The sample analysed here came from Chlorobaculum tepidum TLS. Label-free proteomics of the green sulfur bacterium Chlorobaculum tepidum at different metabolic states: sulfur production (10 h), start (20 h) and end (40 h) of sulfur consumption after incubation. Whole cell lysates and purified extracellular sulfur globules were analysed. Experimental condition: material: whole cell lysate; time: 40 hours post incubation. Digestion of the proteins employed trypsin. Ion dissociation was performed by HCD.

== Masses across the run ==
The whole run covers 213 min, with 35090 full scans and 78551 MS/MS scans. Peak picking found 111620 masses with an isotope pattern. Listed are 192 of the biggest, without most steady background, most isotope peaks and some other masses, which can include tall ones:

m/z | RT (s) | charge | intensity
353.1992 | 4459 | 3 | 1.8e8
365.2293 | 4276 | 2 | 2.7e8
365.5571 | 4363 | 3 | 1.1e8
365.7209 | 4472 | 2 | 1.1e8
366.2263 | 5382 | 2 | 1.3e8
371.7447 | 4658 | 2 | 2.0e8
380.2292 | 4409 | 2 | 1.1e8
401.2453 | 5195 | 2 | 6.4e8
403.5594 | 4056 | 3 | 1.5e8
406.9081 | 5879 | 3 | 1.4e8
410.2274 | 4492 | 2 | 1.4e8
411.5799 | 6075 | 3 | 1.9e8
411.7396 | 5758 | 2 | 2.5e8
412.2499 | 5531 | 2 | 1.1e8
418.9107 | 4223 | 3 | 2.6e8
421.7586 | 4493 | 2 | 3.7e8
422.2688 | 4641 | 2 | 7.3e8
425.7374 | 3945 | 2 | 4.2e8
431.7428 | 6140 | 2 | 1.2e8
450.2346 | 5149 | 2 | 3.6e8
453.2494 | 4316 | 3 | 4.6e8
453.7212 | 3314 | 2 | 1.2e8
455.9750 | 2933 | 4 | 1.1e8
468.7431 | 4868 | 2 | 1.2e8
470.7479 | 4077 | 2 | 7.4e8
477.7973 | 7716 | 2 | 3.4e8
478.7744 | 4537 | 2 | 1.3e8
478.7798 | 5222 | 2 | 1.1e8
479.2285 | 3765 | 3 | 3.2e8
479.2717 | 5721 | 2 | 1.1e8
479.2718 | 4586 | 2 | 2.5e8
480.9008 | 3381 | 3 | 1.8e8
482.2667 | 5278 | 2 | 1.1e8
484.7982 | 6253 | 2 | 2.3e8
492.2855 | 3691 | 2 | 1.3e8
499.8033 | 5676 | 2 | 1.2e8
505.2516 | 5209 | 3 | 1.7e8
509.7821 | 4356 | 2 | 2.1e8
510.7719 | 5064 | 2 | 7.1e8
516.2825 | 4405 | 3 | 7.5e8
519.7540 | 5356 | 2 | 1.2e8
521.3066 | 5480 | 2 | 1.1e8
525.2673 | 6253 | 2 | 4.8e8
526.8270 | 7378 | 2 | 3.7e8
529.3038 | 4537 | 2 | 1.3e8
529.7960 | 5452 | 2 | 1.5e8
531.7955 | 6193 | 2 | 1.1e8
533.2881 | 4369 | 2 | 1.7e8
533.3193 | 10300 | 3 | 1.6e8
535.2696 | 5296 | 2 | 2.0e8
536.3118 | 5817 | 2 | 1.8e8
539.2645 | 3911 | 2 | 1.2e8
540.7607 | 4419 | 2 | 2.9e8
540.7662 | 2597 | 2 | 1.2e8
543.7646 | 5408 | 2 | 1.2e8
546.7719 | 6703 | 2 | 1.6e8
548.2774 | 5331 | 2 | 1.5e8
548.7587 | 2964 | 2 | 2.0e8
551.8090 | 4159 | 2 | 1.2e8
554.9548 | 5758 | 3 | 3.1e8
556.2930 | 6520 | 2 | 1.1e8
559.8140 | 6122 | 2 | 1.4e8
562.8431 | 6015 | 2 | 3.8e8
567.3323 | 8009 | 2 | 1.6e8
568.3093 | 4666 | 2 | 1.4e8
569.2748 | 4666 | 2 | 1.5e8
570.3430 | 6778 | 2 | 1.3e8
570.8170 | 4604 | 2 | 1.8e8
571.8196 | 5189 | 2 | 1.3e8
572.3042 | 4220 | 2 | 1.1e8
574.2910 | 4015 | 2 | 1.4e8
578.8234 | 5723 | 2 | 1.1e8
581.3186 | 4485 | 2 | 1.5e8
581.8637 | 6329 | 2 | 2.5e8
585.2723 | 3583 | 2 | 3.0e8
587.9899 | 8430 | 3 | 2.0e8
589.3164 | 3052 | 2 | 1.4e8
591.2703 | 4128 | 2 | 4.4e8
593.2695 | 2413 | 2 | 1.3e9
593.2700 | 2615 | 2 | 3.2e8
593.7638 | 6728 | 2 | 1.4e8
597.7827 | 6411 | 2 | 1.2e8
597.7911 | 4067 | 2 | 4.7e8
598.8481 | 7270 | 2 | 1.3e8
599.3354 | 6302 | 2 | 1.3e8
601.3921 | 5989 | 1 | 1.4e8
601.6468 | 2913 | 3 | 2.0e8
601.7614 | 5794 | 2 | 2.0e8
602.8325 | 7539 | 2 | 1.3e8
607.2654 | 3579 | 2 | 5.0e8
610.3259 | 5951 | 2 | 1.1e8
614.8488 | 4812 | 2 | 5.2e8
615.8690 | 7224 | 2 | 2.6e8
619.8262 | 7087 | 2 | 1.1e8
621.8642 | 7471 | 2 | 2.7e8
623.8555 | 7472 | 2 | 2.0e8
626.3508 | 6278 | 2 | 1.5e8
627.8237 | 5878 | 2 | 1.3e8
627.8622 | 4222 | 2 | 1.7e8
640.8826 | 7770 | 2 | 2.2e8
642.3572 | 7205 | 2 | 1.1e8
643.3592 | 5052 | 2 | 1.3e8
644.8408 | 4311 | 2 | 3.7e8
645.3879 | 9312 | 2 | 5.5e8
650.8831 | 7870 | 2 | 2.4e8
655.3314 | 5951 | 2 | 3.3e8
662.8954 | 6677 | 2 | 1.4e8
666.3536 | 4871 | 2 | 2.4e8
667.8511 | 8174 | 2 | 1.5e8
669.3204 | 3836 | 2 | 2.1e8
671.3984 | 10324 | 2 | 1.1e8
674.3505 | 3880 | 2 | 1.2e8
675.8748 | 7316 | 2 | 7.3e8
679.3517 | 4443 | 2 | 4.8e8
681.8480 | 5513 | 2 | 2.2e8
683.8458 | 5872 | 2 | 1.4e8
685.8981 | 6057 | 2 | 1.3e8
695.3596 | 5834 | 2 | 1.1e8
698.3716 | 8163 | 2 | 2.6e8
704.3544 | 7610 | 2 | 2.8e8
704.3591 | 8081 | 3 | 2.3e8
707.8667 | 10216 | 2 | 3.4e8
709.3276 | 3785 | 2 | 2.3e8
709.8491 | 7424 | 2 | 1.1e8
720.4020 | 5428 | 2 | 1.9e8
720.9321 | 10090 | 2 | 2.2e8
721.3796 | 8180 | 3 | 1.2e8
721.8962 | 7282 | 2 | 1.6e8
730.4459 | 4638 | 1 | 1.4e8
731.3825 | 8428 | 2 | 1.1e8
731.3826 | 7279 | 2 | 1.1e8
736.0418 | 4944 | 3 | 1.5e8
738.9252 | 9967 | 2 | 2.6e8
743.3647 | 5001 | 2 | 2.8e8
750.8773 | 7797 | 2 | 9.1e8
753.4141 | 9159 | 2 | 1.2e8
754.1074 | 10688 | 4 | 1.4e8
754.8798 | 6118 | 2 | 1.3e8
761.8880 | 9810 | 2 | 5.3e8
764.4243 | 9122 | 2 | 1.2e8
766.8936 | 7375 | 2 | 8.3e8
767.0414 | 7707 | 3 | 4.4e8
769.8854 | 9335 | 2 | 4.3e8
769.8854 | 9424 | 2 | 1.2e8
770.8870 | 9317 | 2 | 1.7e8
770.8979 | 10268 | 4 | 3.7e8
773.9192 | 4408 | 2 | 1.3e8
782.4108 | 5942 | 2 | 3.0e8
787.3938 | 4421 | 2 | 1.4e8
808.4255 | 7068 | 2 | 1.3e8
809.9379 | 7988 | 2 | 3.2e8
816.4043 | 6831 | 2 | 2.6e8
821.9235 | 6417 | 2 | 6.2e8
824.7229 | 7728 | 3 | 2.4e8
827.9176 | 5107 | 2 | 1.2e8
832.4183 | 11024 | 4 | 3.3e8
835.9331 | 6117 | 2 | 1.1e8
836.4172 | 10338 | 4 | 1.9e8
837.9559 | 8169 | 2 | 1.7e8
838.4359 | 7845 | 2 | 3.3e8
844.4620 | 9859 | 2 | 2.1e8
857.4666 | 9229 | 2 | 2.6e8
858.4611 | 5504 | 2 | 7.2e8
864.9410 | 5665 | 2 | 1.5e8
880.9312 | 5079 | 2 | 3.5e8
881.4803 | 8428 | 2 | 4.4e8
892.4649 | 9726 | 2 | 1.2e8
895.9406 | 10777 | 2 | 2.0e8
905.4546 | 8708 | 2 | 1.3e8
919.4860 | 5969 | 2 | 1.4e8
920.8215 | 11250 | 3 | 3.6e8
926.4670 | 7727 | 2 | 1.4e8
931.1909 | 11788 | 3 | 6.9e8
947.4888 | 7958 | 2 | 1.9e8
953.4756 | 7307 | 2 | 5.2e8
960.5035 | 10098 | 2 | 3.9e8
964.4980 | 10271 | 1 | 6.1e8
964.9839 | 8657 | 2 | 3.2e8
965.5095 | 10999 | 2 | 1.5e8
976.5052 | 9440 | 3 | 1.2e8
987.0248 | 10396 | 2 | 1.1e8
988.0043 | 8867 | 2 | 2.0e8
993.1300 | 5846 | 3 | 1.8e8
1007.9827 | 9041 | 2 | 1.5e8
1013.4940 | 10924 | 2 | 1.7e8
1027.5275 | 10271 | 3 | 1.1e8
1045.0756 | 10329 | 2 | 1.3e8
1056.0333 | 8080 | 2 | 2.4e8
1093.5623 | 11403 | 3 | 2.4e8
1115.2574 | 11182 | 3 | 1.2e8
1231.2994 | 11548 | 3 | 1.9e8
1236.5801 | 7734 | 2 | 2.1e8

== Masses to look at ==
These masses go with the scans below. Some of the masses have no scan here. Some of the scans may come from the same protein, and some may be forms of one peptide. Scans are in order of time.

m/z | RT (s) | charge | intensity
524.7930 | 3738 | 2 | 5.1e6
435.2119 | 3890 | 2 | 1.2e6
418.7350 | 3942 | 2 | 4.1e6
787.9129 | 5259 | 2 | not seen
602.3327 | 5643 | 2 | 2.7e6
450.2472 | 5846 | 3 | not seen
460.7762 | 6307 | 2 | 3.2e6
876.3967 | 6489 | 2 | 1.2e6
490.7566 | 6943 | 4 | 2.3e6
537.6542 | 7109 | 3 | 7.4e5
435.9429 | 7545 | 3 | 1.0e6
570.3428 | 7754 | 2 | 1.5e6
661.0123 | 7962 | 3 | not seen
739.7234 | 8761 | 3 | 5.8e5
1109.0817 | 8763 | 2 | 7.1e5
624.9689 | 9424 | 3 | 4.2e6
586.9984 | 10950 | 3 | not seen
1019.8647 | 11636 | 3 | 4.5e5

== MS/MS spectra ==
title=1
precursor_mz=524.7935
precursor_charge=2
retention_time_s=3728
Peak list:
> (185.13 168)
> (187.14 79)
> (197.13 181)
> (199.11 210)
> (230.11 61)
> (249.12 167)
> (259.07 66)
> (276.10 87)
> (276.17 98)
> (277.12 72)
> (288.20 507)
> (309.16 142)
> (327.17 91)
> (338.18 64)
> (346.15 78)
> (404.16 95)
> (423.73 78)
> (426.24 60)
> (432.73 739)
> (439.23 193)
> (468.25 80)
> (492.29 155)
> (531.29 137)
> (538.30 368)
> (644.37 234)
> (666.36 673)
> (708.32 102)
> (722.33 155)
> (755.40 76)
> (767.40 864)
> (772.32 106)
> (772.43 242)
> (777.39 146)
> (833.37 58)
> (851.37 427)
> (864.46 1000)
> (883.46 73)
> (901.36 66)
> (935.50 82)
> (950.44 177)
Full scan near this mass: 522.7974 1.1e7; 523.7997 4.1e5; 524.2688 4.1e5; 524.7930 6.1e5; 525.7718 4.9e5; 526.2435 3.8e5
Fragment annotation: y(2) at 338.18; y(3) at 439.23; y(4) at 538.30; y(5) at 666.36; y(6) at 767.40; y(7) at 864.46; y(7)^2 at 432.73; y(8) at 935.50; y(8)^2 at 468.25; b(2) at 185.13; y(7)-H2O^2 at 423.73; internal-PT at 199.11; internal-TQ at 230.11; internal-PTQ-H2O at 309.16; internal-PTQ at 327.17; internal-PTQV at 426.24
Peptide call: IAPTQVTYR [almost certain]
Probably mixed in: M[+15.9949]QQLQDLR/2 at m/z 524.27, with b(2) at 276.10; y(2) at 288.20; b(3) at 404.16; y(4) at 531.29; y(5) at 644.37; y(6) at 772.43

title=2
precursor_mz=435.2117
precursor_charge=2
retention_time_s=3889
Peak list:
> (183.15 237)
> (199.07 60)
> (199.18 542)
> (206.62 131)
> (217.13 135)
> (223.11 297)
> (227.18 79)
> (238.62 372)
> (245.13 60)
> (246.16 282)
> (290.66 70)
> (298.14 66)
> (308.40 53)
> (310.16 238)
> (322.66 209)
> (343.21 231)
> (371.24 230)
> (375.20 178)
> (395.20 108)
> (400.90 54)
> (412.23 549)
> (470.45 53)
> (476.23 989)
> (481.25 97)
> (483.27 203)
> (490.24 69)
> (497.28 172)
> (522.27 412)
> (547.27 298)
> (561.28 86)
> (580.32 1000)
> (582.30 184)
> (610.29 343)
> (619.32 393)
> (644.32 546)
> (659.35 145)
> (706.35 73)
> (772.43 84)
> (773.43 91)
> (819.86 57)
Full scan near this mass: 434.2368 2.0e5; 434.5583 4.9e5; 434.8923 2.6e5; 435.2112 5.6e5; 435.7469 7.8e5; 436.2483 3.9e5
Fragment annotation: y(2) at 246.16; y(3) at 375.20; y(4) at 522.27; y(5) at 619.32; y(5)^2 at 310.16; y(6) at 706.35; a(2) at 223.11
Peptide call: YSPFEAR [almost certain]

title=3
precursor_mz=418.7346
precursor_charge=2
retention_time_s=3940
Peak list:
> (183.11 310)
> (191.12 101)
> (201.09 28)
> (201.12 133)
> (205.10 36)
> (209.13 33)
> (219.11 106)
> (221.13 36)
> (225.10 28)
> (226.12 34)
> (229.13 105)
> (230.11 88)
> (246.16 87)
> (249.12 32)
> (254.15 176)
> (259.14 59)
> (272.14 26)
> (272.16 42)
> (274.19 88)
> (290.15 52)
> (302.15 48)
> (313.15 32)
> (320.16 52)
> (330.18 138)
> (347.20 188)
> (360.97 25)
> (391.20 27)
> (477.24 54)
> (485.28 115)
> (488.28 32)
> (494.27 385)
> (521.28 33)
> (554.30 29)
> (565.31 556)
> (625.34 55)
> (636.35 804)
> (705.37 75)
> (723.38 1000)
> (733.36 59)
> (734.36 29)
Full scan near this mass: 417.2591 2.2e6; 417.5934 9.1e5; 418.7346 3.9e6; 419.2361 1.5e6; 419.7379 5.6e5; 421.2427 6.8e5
Fragment annotation: y(2) at 246.16; y(3) at 347.20; y(4) at 494.27; y(5) at 565.31; y(6) at 636.35; y(7) at 723.38; b(2) at 201.12; b(3) at 272.16; y(2)-NH3 at 229.13; y(3)-NH3 at 330.18; y(4)-NH3 at 477.24; y(7)-H2O at 705.37; b(2)-H2O at 183.11; b(3)-H2O at 254.15; internal-AF-CO at 191.12; internal-AF at 219.11; internal-FT-CO at 221.13; internal-SAA at 230.11; internal-FT at 249.12; internal-AAF at 290.15; internal-AFT-H2O at 302.15; internal-AFT at 320.16; internal-AAFT at 391.20
Peptide call: LSAAFTAR [almost certain]

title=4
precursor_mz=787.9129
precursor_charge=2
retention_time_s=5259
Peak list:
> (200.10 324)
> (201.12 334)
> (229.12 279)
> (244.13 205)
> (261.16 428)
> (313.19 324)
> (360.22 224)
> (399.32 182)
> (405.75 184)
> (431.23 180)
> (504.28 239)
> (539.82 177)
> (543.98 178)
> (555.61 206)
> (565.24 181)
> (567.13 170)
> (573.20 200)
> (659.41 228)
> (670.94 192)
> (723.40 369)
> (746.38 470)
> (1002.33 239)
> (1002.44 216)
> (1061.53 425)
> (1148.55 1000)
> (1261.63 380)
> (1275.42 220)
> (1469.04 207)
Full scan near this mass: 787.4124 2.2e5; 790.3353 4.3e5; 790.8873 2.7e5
Fragment annotation: y(2) at 261.16; y(3) at 360.22; y(6) at 659.41; b(2) at 229.12; y(2)-NH3 at 244.13; a(2) at 201.12; internal-VVN at 313.19
Peptide call: VEAQM[+15.9949]NNLSLVVNK [highly likely]

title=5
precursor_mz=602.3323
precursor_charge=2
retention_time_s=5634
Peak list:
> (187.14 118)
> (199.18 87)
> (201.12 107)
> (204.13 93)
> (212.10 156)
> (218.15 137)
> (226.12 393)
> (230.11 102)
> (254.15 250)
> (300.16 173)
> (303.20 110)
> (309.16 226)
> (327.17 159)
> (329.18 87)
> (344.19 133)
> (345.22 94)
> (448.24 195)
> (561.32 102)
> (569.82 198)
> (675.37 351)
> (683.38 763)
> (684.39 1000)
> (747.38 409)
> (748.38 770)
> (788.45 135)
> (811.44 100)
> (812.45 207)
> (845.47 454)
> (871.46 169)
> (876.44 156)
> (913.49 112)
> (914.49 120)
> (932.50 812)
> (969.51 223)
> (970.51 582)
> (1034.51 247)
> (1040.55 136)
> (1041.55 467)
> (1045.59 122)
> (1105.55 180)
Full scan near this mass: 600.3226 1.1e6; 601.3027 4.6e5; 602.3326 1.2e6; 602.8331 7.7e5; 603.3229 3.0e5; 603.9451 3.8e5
Fragment annotation: y(2) at 218.15; y(4) at 448.24; y(5) at 561.32; y(6) at 675.37; y(7) at 788.45; y(8) at 845.47; y(9) at 932.50; y(10) at 1045.59; y(2)-NH3 at 201.12; y(3)-H2O at 329.18; y(9)-H2O at 914.49; b(3)-H2O at 254.15
Peptide call: GTLSGINLTEAK [almost certain]

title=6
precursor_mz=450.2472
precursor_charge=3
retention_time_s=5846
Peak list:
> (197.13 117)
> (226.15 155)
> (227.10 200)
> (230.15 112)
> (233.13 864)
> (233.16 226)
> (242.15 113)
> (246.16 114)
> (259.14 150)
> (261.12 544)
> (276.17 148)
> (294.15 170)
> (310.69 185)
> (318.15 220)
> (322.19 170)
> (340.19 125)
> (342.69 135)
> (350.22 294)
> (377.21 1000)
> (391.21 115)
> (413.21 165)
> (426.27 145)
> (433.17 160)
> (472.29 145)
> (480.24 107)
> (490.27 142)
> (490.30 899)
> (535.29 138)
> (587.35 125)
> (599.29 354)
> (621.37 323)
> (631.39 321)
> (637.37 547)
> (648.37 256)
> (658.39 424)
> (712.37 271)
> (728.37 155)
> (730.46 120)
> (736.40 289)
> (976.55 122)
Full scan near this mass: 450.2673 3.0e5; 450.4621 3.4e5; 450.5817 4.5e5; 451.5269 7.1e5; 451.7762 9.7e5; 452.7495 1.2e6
Fragment annotation: y(2) at 276.17; y(3) at 377.21; y(4) at 490.30; y(5) at 637.37; y(8) at 976.55; b(5) at 599.29; b(6) at 712.37; y(2)-NH3 at 259.14; y(4)-H2O at 472.29; b(5)-CH4SO at 535.29; b(6)-CH4SO at 648.37; internal-PEI at 340.19
Peptide call: M[+15.9949]PKPEIFLTTR [almost certain]

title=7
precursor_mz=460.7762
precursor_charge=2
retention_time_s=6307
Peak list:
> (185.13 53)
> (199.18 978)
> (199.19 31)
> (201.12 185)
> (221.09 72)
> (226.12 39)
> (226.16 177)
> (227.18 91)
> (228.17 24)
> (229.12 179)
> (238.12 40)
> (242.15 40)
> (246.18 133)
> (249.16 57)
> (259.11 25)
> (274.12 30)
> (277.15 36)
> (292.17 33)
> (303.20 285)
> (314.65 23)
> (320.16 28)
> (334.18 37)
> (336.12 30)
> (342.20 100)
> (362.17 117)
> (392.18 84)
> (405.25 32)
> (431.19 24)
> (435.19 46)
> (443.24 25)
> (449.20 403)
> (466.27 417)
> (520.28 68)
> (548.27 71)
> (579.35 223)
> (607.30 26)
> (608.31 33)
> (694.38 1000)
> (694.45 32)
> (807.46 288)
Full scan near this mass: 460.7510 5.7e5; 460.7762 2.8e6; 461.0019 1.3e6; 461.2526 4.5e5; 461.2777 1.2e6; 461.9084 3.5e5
Fragment annotation: y(2) at 246.18; y(3) at 303.20; y(4) at 466.27; y(5) at 579.35; y(6) at 694.38; y(7) at 807.46; b(2) at 227.18; b(3) at 342.20; y(2)-H2O at 228.17; a(2) at 199.18; internal-ID-CO at 201.12; internal-YG at 221.09; internal-ID at 229.12; internal-IY-CO at 249.16; internal-IY at 277.15; internal-YGV at 320.16; internal-IYG at 334.18; internal-DIY at 392.18; internal-DIYG at 449.20
Peptide call: LIDIYGVK [almost certain]

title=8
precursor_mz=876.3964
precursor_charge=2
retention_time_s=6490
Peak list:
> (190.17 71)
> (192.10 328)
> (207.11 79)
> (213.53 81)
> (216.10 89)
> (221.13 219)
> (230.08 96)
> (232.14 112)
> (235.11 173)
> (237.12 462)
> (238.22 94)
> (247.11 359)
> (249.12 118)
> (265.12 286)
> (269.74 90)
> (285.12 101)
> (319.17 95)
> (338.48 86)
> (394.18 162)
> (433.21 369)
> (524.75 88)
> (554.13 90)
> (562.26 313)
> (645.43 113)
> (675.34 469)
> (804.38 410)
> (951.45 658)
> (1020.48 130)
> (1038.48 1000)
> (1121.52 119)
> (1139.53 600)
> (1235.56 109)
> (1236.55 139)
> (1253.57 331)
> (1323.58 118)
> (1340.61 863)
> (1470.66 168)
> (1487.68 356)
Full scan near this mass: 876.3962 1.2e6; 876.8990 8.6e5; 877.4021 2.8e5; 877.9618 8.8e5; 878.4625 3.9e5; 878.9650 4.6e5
Fragment annotation: y(2) at 232.14; y(3) at 319.17; y(4) at 433.21; y(5) at 562.26; y(6) at 675.34; y(7) at 804.38; y(8) at 951.45; y(9) at 1038.48; y(10) at 1139.53; y(11) at 1253.57; y(12) at 1340.61; y(13) at 1487.68; b(2) at 265.12; y(9)-H2O at 1020.48; y(10)-H2O at 1121.52; y(11)-H2O at 1235.56; y(11)-NH3 at 1236.55; y(12)-NH3 at 1323.58; y(13)-NH3 at 1470.66; b(2)-H2O at 247.11; b(3)-H2O at 394.18; a(2) at 237.12; internal-FS-CO at 207.11; internal-NT at 216.10; internal-TF-CO at 221.13; internal-FS at 235.11; internal-TF at 249.12
Peptide call: YTFSNTSFELENSGR [almost certain]

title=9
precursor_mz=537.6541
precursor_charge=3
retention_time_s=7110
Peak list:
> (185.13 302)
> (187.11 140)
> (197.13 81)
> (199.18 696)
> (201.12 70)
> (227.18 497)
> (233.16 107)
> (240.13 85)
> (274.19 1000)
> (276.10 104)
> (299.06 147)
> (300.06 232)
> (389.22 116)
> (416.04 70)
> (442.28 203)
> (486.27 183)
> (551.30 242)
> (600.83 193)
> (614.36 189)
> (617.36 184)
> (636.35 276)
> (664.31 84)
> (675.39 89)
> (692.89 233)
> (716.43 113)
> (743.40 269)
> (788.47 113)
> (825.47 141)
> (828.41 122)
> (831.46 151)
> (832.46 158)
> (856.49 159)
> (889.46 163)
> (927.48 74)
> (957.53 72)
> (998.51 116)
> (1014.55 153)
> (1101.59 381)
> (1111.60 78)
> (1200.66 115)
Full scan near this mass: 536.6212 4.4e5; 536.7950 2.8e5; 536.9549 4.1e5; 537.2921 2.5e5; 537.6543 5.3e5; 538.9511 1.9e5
Fragment annotation: y(2) at 274.19; y(3) at 389.22; y(4) at 486.27; y(5) at 614.36; y(6) at 743.40; y(7) at 856.49; y(8) at 957.53; y(9) at 1014.55; y(10) at 1101.59; y(10)^2 at 551.30; y(11) at 1200.66; y(11)^2 at 600.83; y(12)^2 at 636.35; y(13)^2 at 692.89; b(2) at 227.18; a(2) at 199.18; internal-IA at 185.13; internal-VS at 187.11
Peptide call: LLIAVSGTIEKPDVR [almost certain]

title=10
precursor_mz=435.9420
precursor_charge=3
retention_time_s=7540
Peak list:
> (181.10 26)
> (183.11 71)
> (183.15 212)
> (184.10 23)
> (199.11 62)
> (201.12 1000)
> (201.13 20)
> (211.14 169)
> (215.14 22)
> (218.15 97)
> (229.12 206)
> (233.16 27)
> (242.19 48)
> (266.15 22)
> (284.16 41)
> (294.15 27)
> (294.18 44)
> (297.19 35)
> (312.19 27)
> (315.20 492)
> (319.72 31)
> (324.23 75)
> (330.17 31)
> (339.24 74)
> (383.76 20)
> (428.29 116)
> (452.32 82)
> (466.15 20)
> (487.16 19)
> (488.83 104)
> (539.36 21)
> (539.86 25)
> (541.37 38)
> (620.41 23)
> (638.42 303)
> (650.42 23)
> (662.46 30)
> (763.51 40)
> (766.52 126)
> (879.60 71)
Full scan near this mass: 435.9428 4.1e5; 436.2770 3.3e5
Fragment annotation: y(2) at 218.15; y(3) at 315.20; y(4) at 428.29; y(5) at 541.37; y(6) at 638.42; y(6)^2 at 319.72; y(7) at 766.52; y(7)^2 at 383.76; y(8) at 879.60; y(9)^2 at 488.83; y(10)^2 at 539.36; b(2) at 229.12; b(3) at 330.17; y(3)-H2O at 297.19; a(2) at 201.12; internal-TP-H2O at 181.10; internal-PL-CO at 183.15; internal-TP at 199.11; internal-PL at 211.14; internal-LT at 215.14; internal-LK at 242.19; internal-LTP-H2O at 294.18; internal-LTP at 312.19; internal-PLL at 324.23; internal-PLK at 339.24; internal-LKPL at 452.32; internal-PLKPLL at 662.46; y(10)^2 iso1 at 539.86
Peptide call: DLTPLKPLLPAK [almost certain]

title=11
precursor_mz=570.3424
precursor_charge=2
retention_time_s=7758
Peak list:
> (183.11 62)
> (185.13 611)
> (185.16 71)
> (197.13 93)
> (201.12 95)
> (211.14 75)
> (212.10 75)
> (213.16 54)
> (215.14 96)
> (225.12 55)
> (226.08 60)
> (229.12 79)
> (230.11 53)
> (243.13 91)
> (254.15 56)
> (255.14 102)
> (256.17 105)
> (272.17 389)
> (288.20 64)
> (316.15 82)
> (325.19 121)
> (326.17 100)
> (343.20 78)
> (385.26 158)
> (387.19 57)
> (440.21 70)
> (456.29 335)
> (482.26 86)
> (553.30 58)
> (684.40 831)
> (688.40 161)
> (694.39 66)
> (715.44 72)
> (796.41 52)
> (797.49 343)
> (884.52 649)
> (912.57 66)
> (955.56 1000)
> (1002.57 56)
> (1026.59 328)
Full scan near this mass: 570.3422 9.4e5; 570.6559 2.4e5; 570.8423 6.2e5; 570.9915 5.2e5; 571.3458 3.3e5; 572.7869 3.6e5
Fragment annotation: y(2) at 272.17; y(3) at 385.26; y(4) at 456.29; y(7) at 797.49; y(8) at 884.52; y(9) at 955.56; y(10) at 1026.59; b(2) at 185.13; b(3) at 256.17; b(4) at 343.20; y(2)-NH3 at 255.14; b(4)-H2O at 325.19; b(6)-H2O at 553.30; internal-SL-H2O at 183.11; internal-SL at 201.12; internal-IP at 211.14; internal-AAS-H2O at 212.10; internal-LD at 229.12; internal-AAS at 230.11; internal-SLD at 316.15; internal-ASLD at 387.19
Peptide call: LAASLDLAIPR [almost certain]

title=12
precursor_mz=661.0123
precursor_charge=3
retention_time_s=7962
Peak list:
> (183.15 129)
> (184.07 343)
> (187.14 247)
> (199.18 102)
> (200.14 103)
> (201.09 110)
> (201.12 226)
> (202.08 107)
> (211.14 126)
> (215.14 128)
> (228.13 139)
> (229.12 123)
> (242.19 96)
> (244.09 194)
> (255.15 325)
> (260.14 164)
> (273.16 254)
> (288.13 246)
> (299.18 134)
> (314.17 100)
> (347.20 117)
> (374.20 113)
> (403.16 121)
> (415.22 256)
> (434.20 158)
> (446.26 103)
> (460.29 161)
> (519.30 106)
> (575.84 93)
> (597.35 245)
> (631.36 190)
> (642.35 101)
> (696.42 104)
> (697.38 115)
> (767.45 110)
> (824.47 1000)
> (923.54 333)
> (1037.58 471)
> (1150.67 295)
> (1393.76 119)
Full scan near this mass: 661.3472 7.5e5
Fragment annotation: y(3) at 347.20; y(4) at 460.29; y(5) at 597.35; y(5)^2 at 299.18; y(6) at 696.42; y(7) at 767.45; y(8) at 824.47; y(9) at 923.54; y(10) at 1037.58; y(10)^2 at 519.30; y(11) at 1150.67; y(11)^2 at 575.84; y(13) at 1393.76; y(13)^2 at 697.38; b(3) at 202.08; y(12)-NH3^2 at 631.36; b(3)-H2O at 184.07; internal-LT-CO at 187.14; internal-LN-CO at 200.14; internal-VT at 201.12; internal-LT at 215.14; internal-LN at 228.13; internal-DQ at 244.09; internal-TW-CO at 260.14; internal-TW at 288.13; internal-TWD at 403.16
Peptide call: GSGVTWDQLNVGAVHLTAR [almost certain]

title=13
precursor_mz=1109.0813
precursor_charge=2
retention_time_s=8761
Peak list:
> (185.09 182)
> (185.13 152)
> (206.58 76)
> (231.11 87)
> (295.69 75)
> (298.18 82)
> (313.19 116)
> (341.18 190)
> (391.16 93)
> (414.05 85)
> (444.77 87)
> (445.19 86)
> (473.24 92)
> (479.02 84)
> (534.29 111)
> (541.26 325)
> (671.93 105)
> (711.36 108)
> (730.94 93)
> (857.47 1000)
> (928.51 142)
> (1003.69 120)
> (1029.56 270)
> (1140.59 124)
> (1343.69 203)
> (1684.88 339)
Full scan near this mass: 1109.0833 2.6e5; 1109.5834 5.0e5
Fragment annotation: y(9) at 857.47; y(10) at 928.51; y(11) at 1029.56; y(13) at 1343.69; b(2) at 185.13; b(5) at 534.29; y(12)-NH3 at 1140.59; internal-PS at 185.09; internal-PSGV at 341.18; internal-PGGTLD at 541.26
Peptide call: LAFTTPSGVWQTAPGGTLDVAK [highly likely]

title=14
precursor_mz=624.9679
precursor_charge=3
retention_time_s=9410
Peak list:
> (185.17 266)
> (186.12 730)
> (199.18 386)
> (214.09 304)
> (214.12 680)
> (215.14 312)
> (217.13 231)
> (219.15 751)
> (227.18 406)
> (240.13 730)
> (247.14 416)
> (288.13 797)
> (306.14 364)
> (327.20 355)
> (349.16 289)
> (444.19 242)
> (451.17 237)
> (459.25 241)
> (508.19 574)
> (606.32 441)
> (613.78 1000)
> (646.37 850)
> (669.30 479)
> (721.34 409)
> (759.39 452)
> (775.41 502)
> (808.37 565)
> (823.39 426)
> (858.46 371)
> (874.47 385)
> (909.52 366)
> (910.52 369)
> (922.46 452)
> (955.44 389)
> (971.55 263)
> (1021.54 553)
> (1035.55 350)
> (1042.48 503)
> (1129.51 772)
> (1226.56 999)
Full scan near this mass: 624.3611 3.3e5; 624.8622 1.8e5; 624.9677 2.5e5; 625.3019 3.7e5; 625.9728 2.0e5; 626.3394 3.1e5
Fragment annotation: y(3) at 459.25; y(4) at 606.32; y(5) at 721.34; y(6) at 808.37; y(7) at 955.44; y(8) at 1042.48; y(9) at 1129.51; y(10) at 1226.56; y(10)^2 at 613.78; b(3) at 306.14; y(11)-H2O^2 at 669.30; b(3)-H2O at 288.13
Peptide call: ASFVLEPSSFSDFHFR [almost certain]

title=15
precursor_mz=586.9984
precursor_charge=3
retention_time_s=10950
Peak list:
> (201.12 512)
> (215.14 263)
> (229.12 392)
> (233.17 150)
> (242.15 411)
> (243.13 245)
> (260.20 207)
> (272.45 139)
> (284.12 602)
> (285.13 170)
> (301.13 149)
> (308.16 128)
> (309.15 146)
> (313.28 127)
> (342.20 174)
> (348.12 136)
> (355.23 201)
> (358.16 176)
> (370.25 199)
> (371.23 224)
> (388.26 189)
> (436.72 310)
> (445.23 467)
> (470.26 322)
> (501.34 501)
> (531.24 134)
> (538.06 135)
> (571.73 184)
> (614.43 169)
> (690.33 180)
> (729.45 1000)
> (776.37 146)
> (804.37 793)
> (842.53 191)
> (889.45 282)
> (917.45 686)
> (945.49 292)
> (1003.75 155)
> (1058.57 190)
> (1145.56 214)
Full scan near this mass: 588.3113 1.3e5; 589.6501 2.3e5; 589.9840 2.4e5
Fragment annotation: y(2) at 260.20; y(3) at 388.26; y(4) at 501.34; y(5) at 614.43; y(6) at 729.45; y(7) at 842.53; b(2) at 243.13; b(5) at 690.33; b(6) at 804.37; b(7) at 917.45; b(9) at 1145.56; y(3)-H2O at 370.25; y(3)-NH3 at 371.23; a(2) at 215.14; a(7) at 889.45; internal-LD-CO at 201.12; internal-LD at 229.12; internal-LQ at 242.15; internal-FH at 285.13; internal-HY at 301.13; internal-LLD at 342.20; internal-ILQ at 355.23; internal-DILQ at 470.26
Peptide call: LEFHYNLLDILQIK [almost certain]

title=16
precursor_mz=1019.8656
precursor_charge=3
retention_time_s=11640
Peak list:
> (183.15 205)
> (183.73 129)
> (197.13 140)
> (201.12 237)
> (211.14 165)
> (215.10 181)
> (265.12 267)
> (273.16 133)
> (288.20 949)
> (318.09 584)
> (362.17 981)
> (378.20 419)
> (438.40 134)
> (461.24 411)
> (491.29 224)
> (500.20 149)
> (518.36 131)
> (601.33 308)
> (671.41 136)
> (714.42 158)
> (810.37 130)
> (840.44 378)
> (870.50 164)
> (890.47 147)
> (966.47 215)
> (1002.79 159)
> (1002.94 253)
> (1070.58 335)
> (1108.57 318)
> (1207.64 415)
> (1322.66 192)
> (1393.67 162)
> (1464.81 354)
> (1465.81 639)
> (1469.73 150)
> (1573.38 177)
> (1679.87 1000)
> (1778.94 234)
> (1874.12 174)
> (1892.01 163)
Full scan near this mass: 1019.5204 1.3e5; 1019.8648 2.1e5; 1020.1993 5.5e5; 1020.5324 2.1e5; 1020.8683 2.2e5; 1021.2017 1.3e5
Fragment annotation: y(2) at 288.20; y(5) at 601.33; y(6) at 714.42; y(8) at 870.50; y(10) at 1070.58; y(11) at 1207.64; y(12) at 1322.66; y(13) at 1469.73; y(15) at 1679.87; y(15)^2 at 840.44; y(16) at 1778.94; y(17) at 1892.01; b(3) at 318.09; b(5)-H2O at 500.20; internal-PI-CO at 183.15; internal-VP at 197.13; internal-LS at 201.12; internal-PI at 211.14; internal-TY at 265.12; internal-ITY at 378.20; internal-IITY at 491.29
Peptide call: SDDLSASIITYIVPIFDHAEGVIPTDLR [highly likely]

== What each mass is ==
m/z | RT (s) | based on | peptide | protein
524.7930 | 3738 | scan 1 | IAPTQVTYR | Translocation and assembly module TamB C-terminal domain-containing protein (Q8KFW2)
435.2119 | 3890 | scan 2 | YSPFEAR | Translocation and assembly module TamB C-terminal domain-containing protein (Q8KFW2)
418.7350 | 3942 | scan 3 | LSAAFTAR | Translocation and assembly module TamB C-terminal domain-containing protein (Q8KFW2)
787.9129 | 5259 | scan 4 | VEAQM[+15.9949]NNLSLVVNK | Translocation and assembly module TamB C-terminal domain-containing protein (Q8KFW2)
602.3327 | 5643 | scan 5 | GTLSGINLTEAK | Translocation and assembly module TamB C-terminal domain-containing protein (Q8KFW2)
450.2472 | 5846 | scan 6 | M[+15.9949]PKPEIFLTTR | Translocation and assembly module TamB C-terminal domain-containing protein (Q8KFW2)
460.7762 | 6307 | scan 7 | LIDIYGVK | Translocation and assembly module TamB C-terminal domain-containing protein (Q8KFW2)
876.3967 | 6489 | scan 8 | YTFSNTSFELENSGR | Translocation and assembly module TamB C-terminal domain-containing protein (Q8KFW2)
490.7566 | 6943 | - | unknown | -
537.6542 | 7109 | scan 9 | LLIAVSGTIEKPDVR | Translocation and assembly module TamB C-terminal domain-containing protein (Q8KFW2)
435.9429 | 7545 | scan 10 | DLTPLKPLLPAK | Translocation and assembly module TamB C-terminal domain-containing protein (Q8KFW2)
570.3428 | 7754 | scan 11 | LAASLDLAIPR | Translocation and assembly module TamB C-terminal domain-containing protein (Q8KFW2)
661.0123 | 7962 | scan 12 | GSGVTWDQLNVGAVHLTAR | Translocation and assembly module TamB C-terminal domain-containing protein (Q8KFW2)
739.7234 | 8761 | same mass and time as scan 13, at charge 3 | LAFTTPSGVWQTAPGGTLDVAK | Translocation and assembly module TamB C-terminal domain-containing protein (Q8KFW2)
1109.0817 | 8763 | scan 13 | LAFTTPSGVWQTAPGGTLDVAK | Translocation and assembly module TamB C-terminal domain-containing protein (Q8KFW2)
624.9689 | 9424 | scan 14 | ASFVLEPSSFSDFHFR | Translocation and assembly module TamB C-terminal domain-containing protein (Q8KFW2)
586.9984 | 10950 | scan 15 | LEFHYNLLDILQIK | Translocation and assembly module TamB C-terminal domain-containing protein (Q8KFW2)
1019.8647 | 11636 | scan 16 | SDDLSASIITYIVPIFDHAEGVIPTDLR | Translocation and assembly module TamB C-terminal domain-containing protein (Q8KFW2)

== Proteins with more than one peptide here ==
- Scans 1, 2, 3, 4, 5, 6, 7, 8, 9, 10, 11, 12, 13, 14, 15 and 16: 16 peptides of Translocation and assembly module TamB C-terminal domain-containing protein (CT0208, Q8KFW2). These scans cover residues 555-570, 648-659, 746-756, 761-768, 781-802, 835-846, 882-900, 942-948, 961-988, 993-1003, 1011-1019, 1158-1171, 1195-1208, 1226-1240, 1253-1260 and 1277-1291 of its 1505 residues.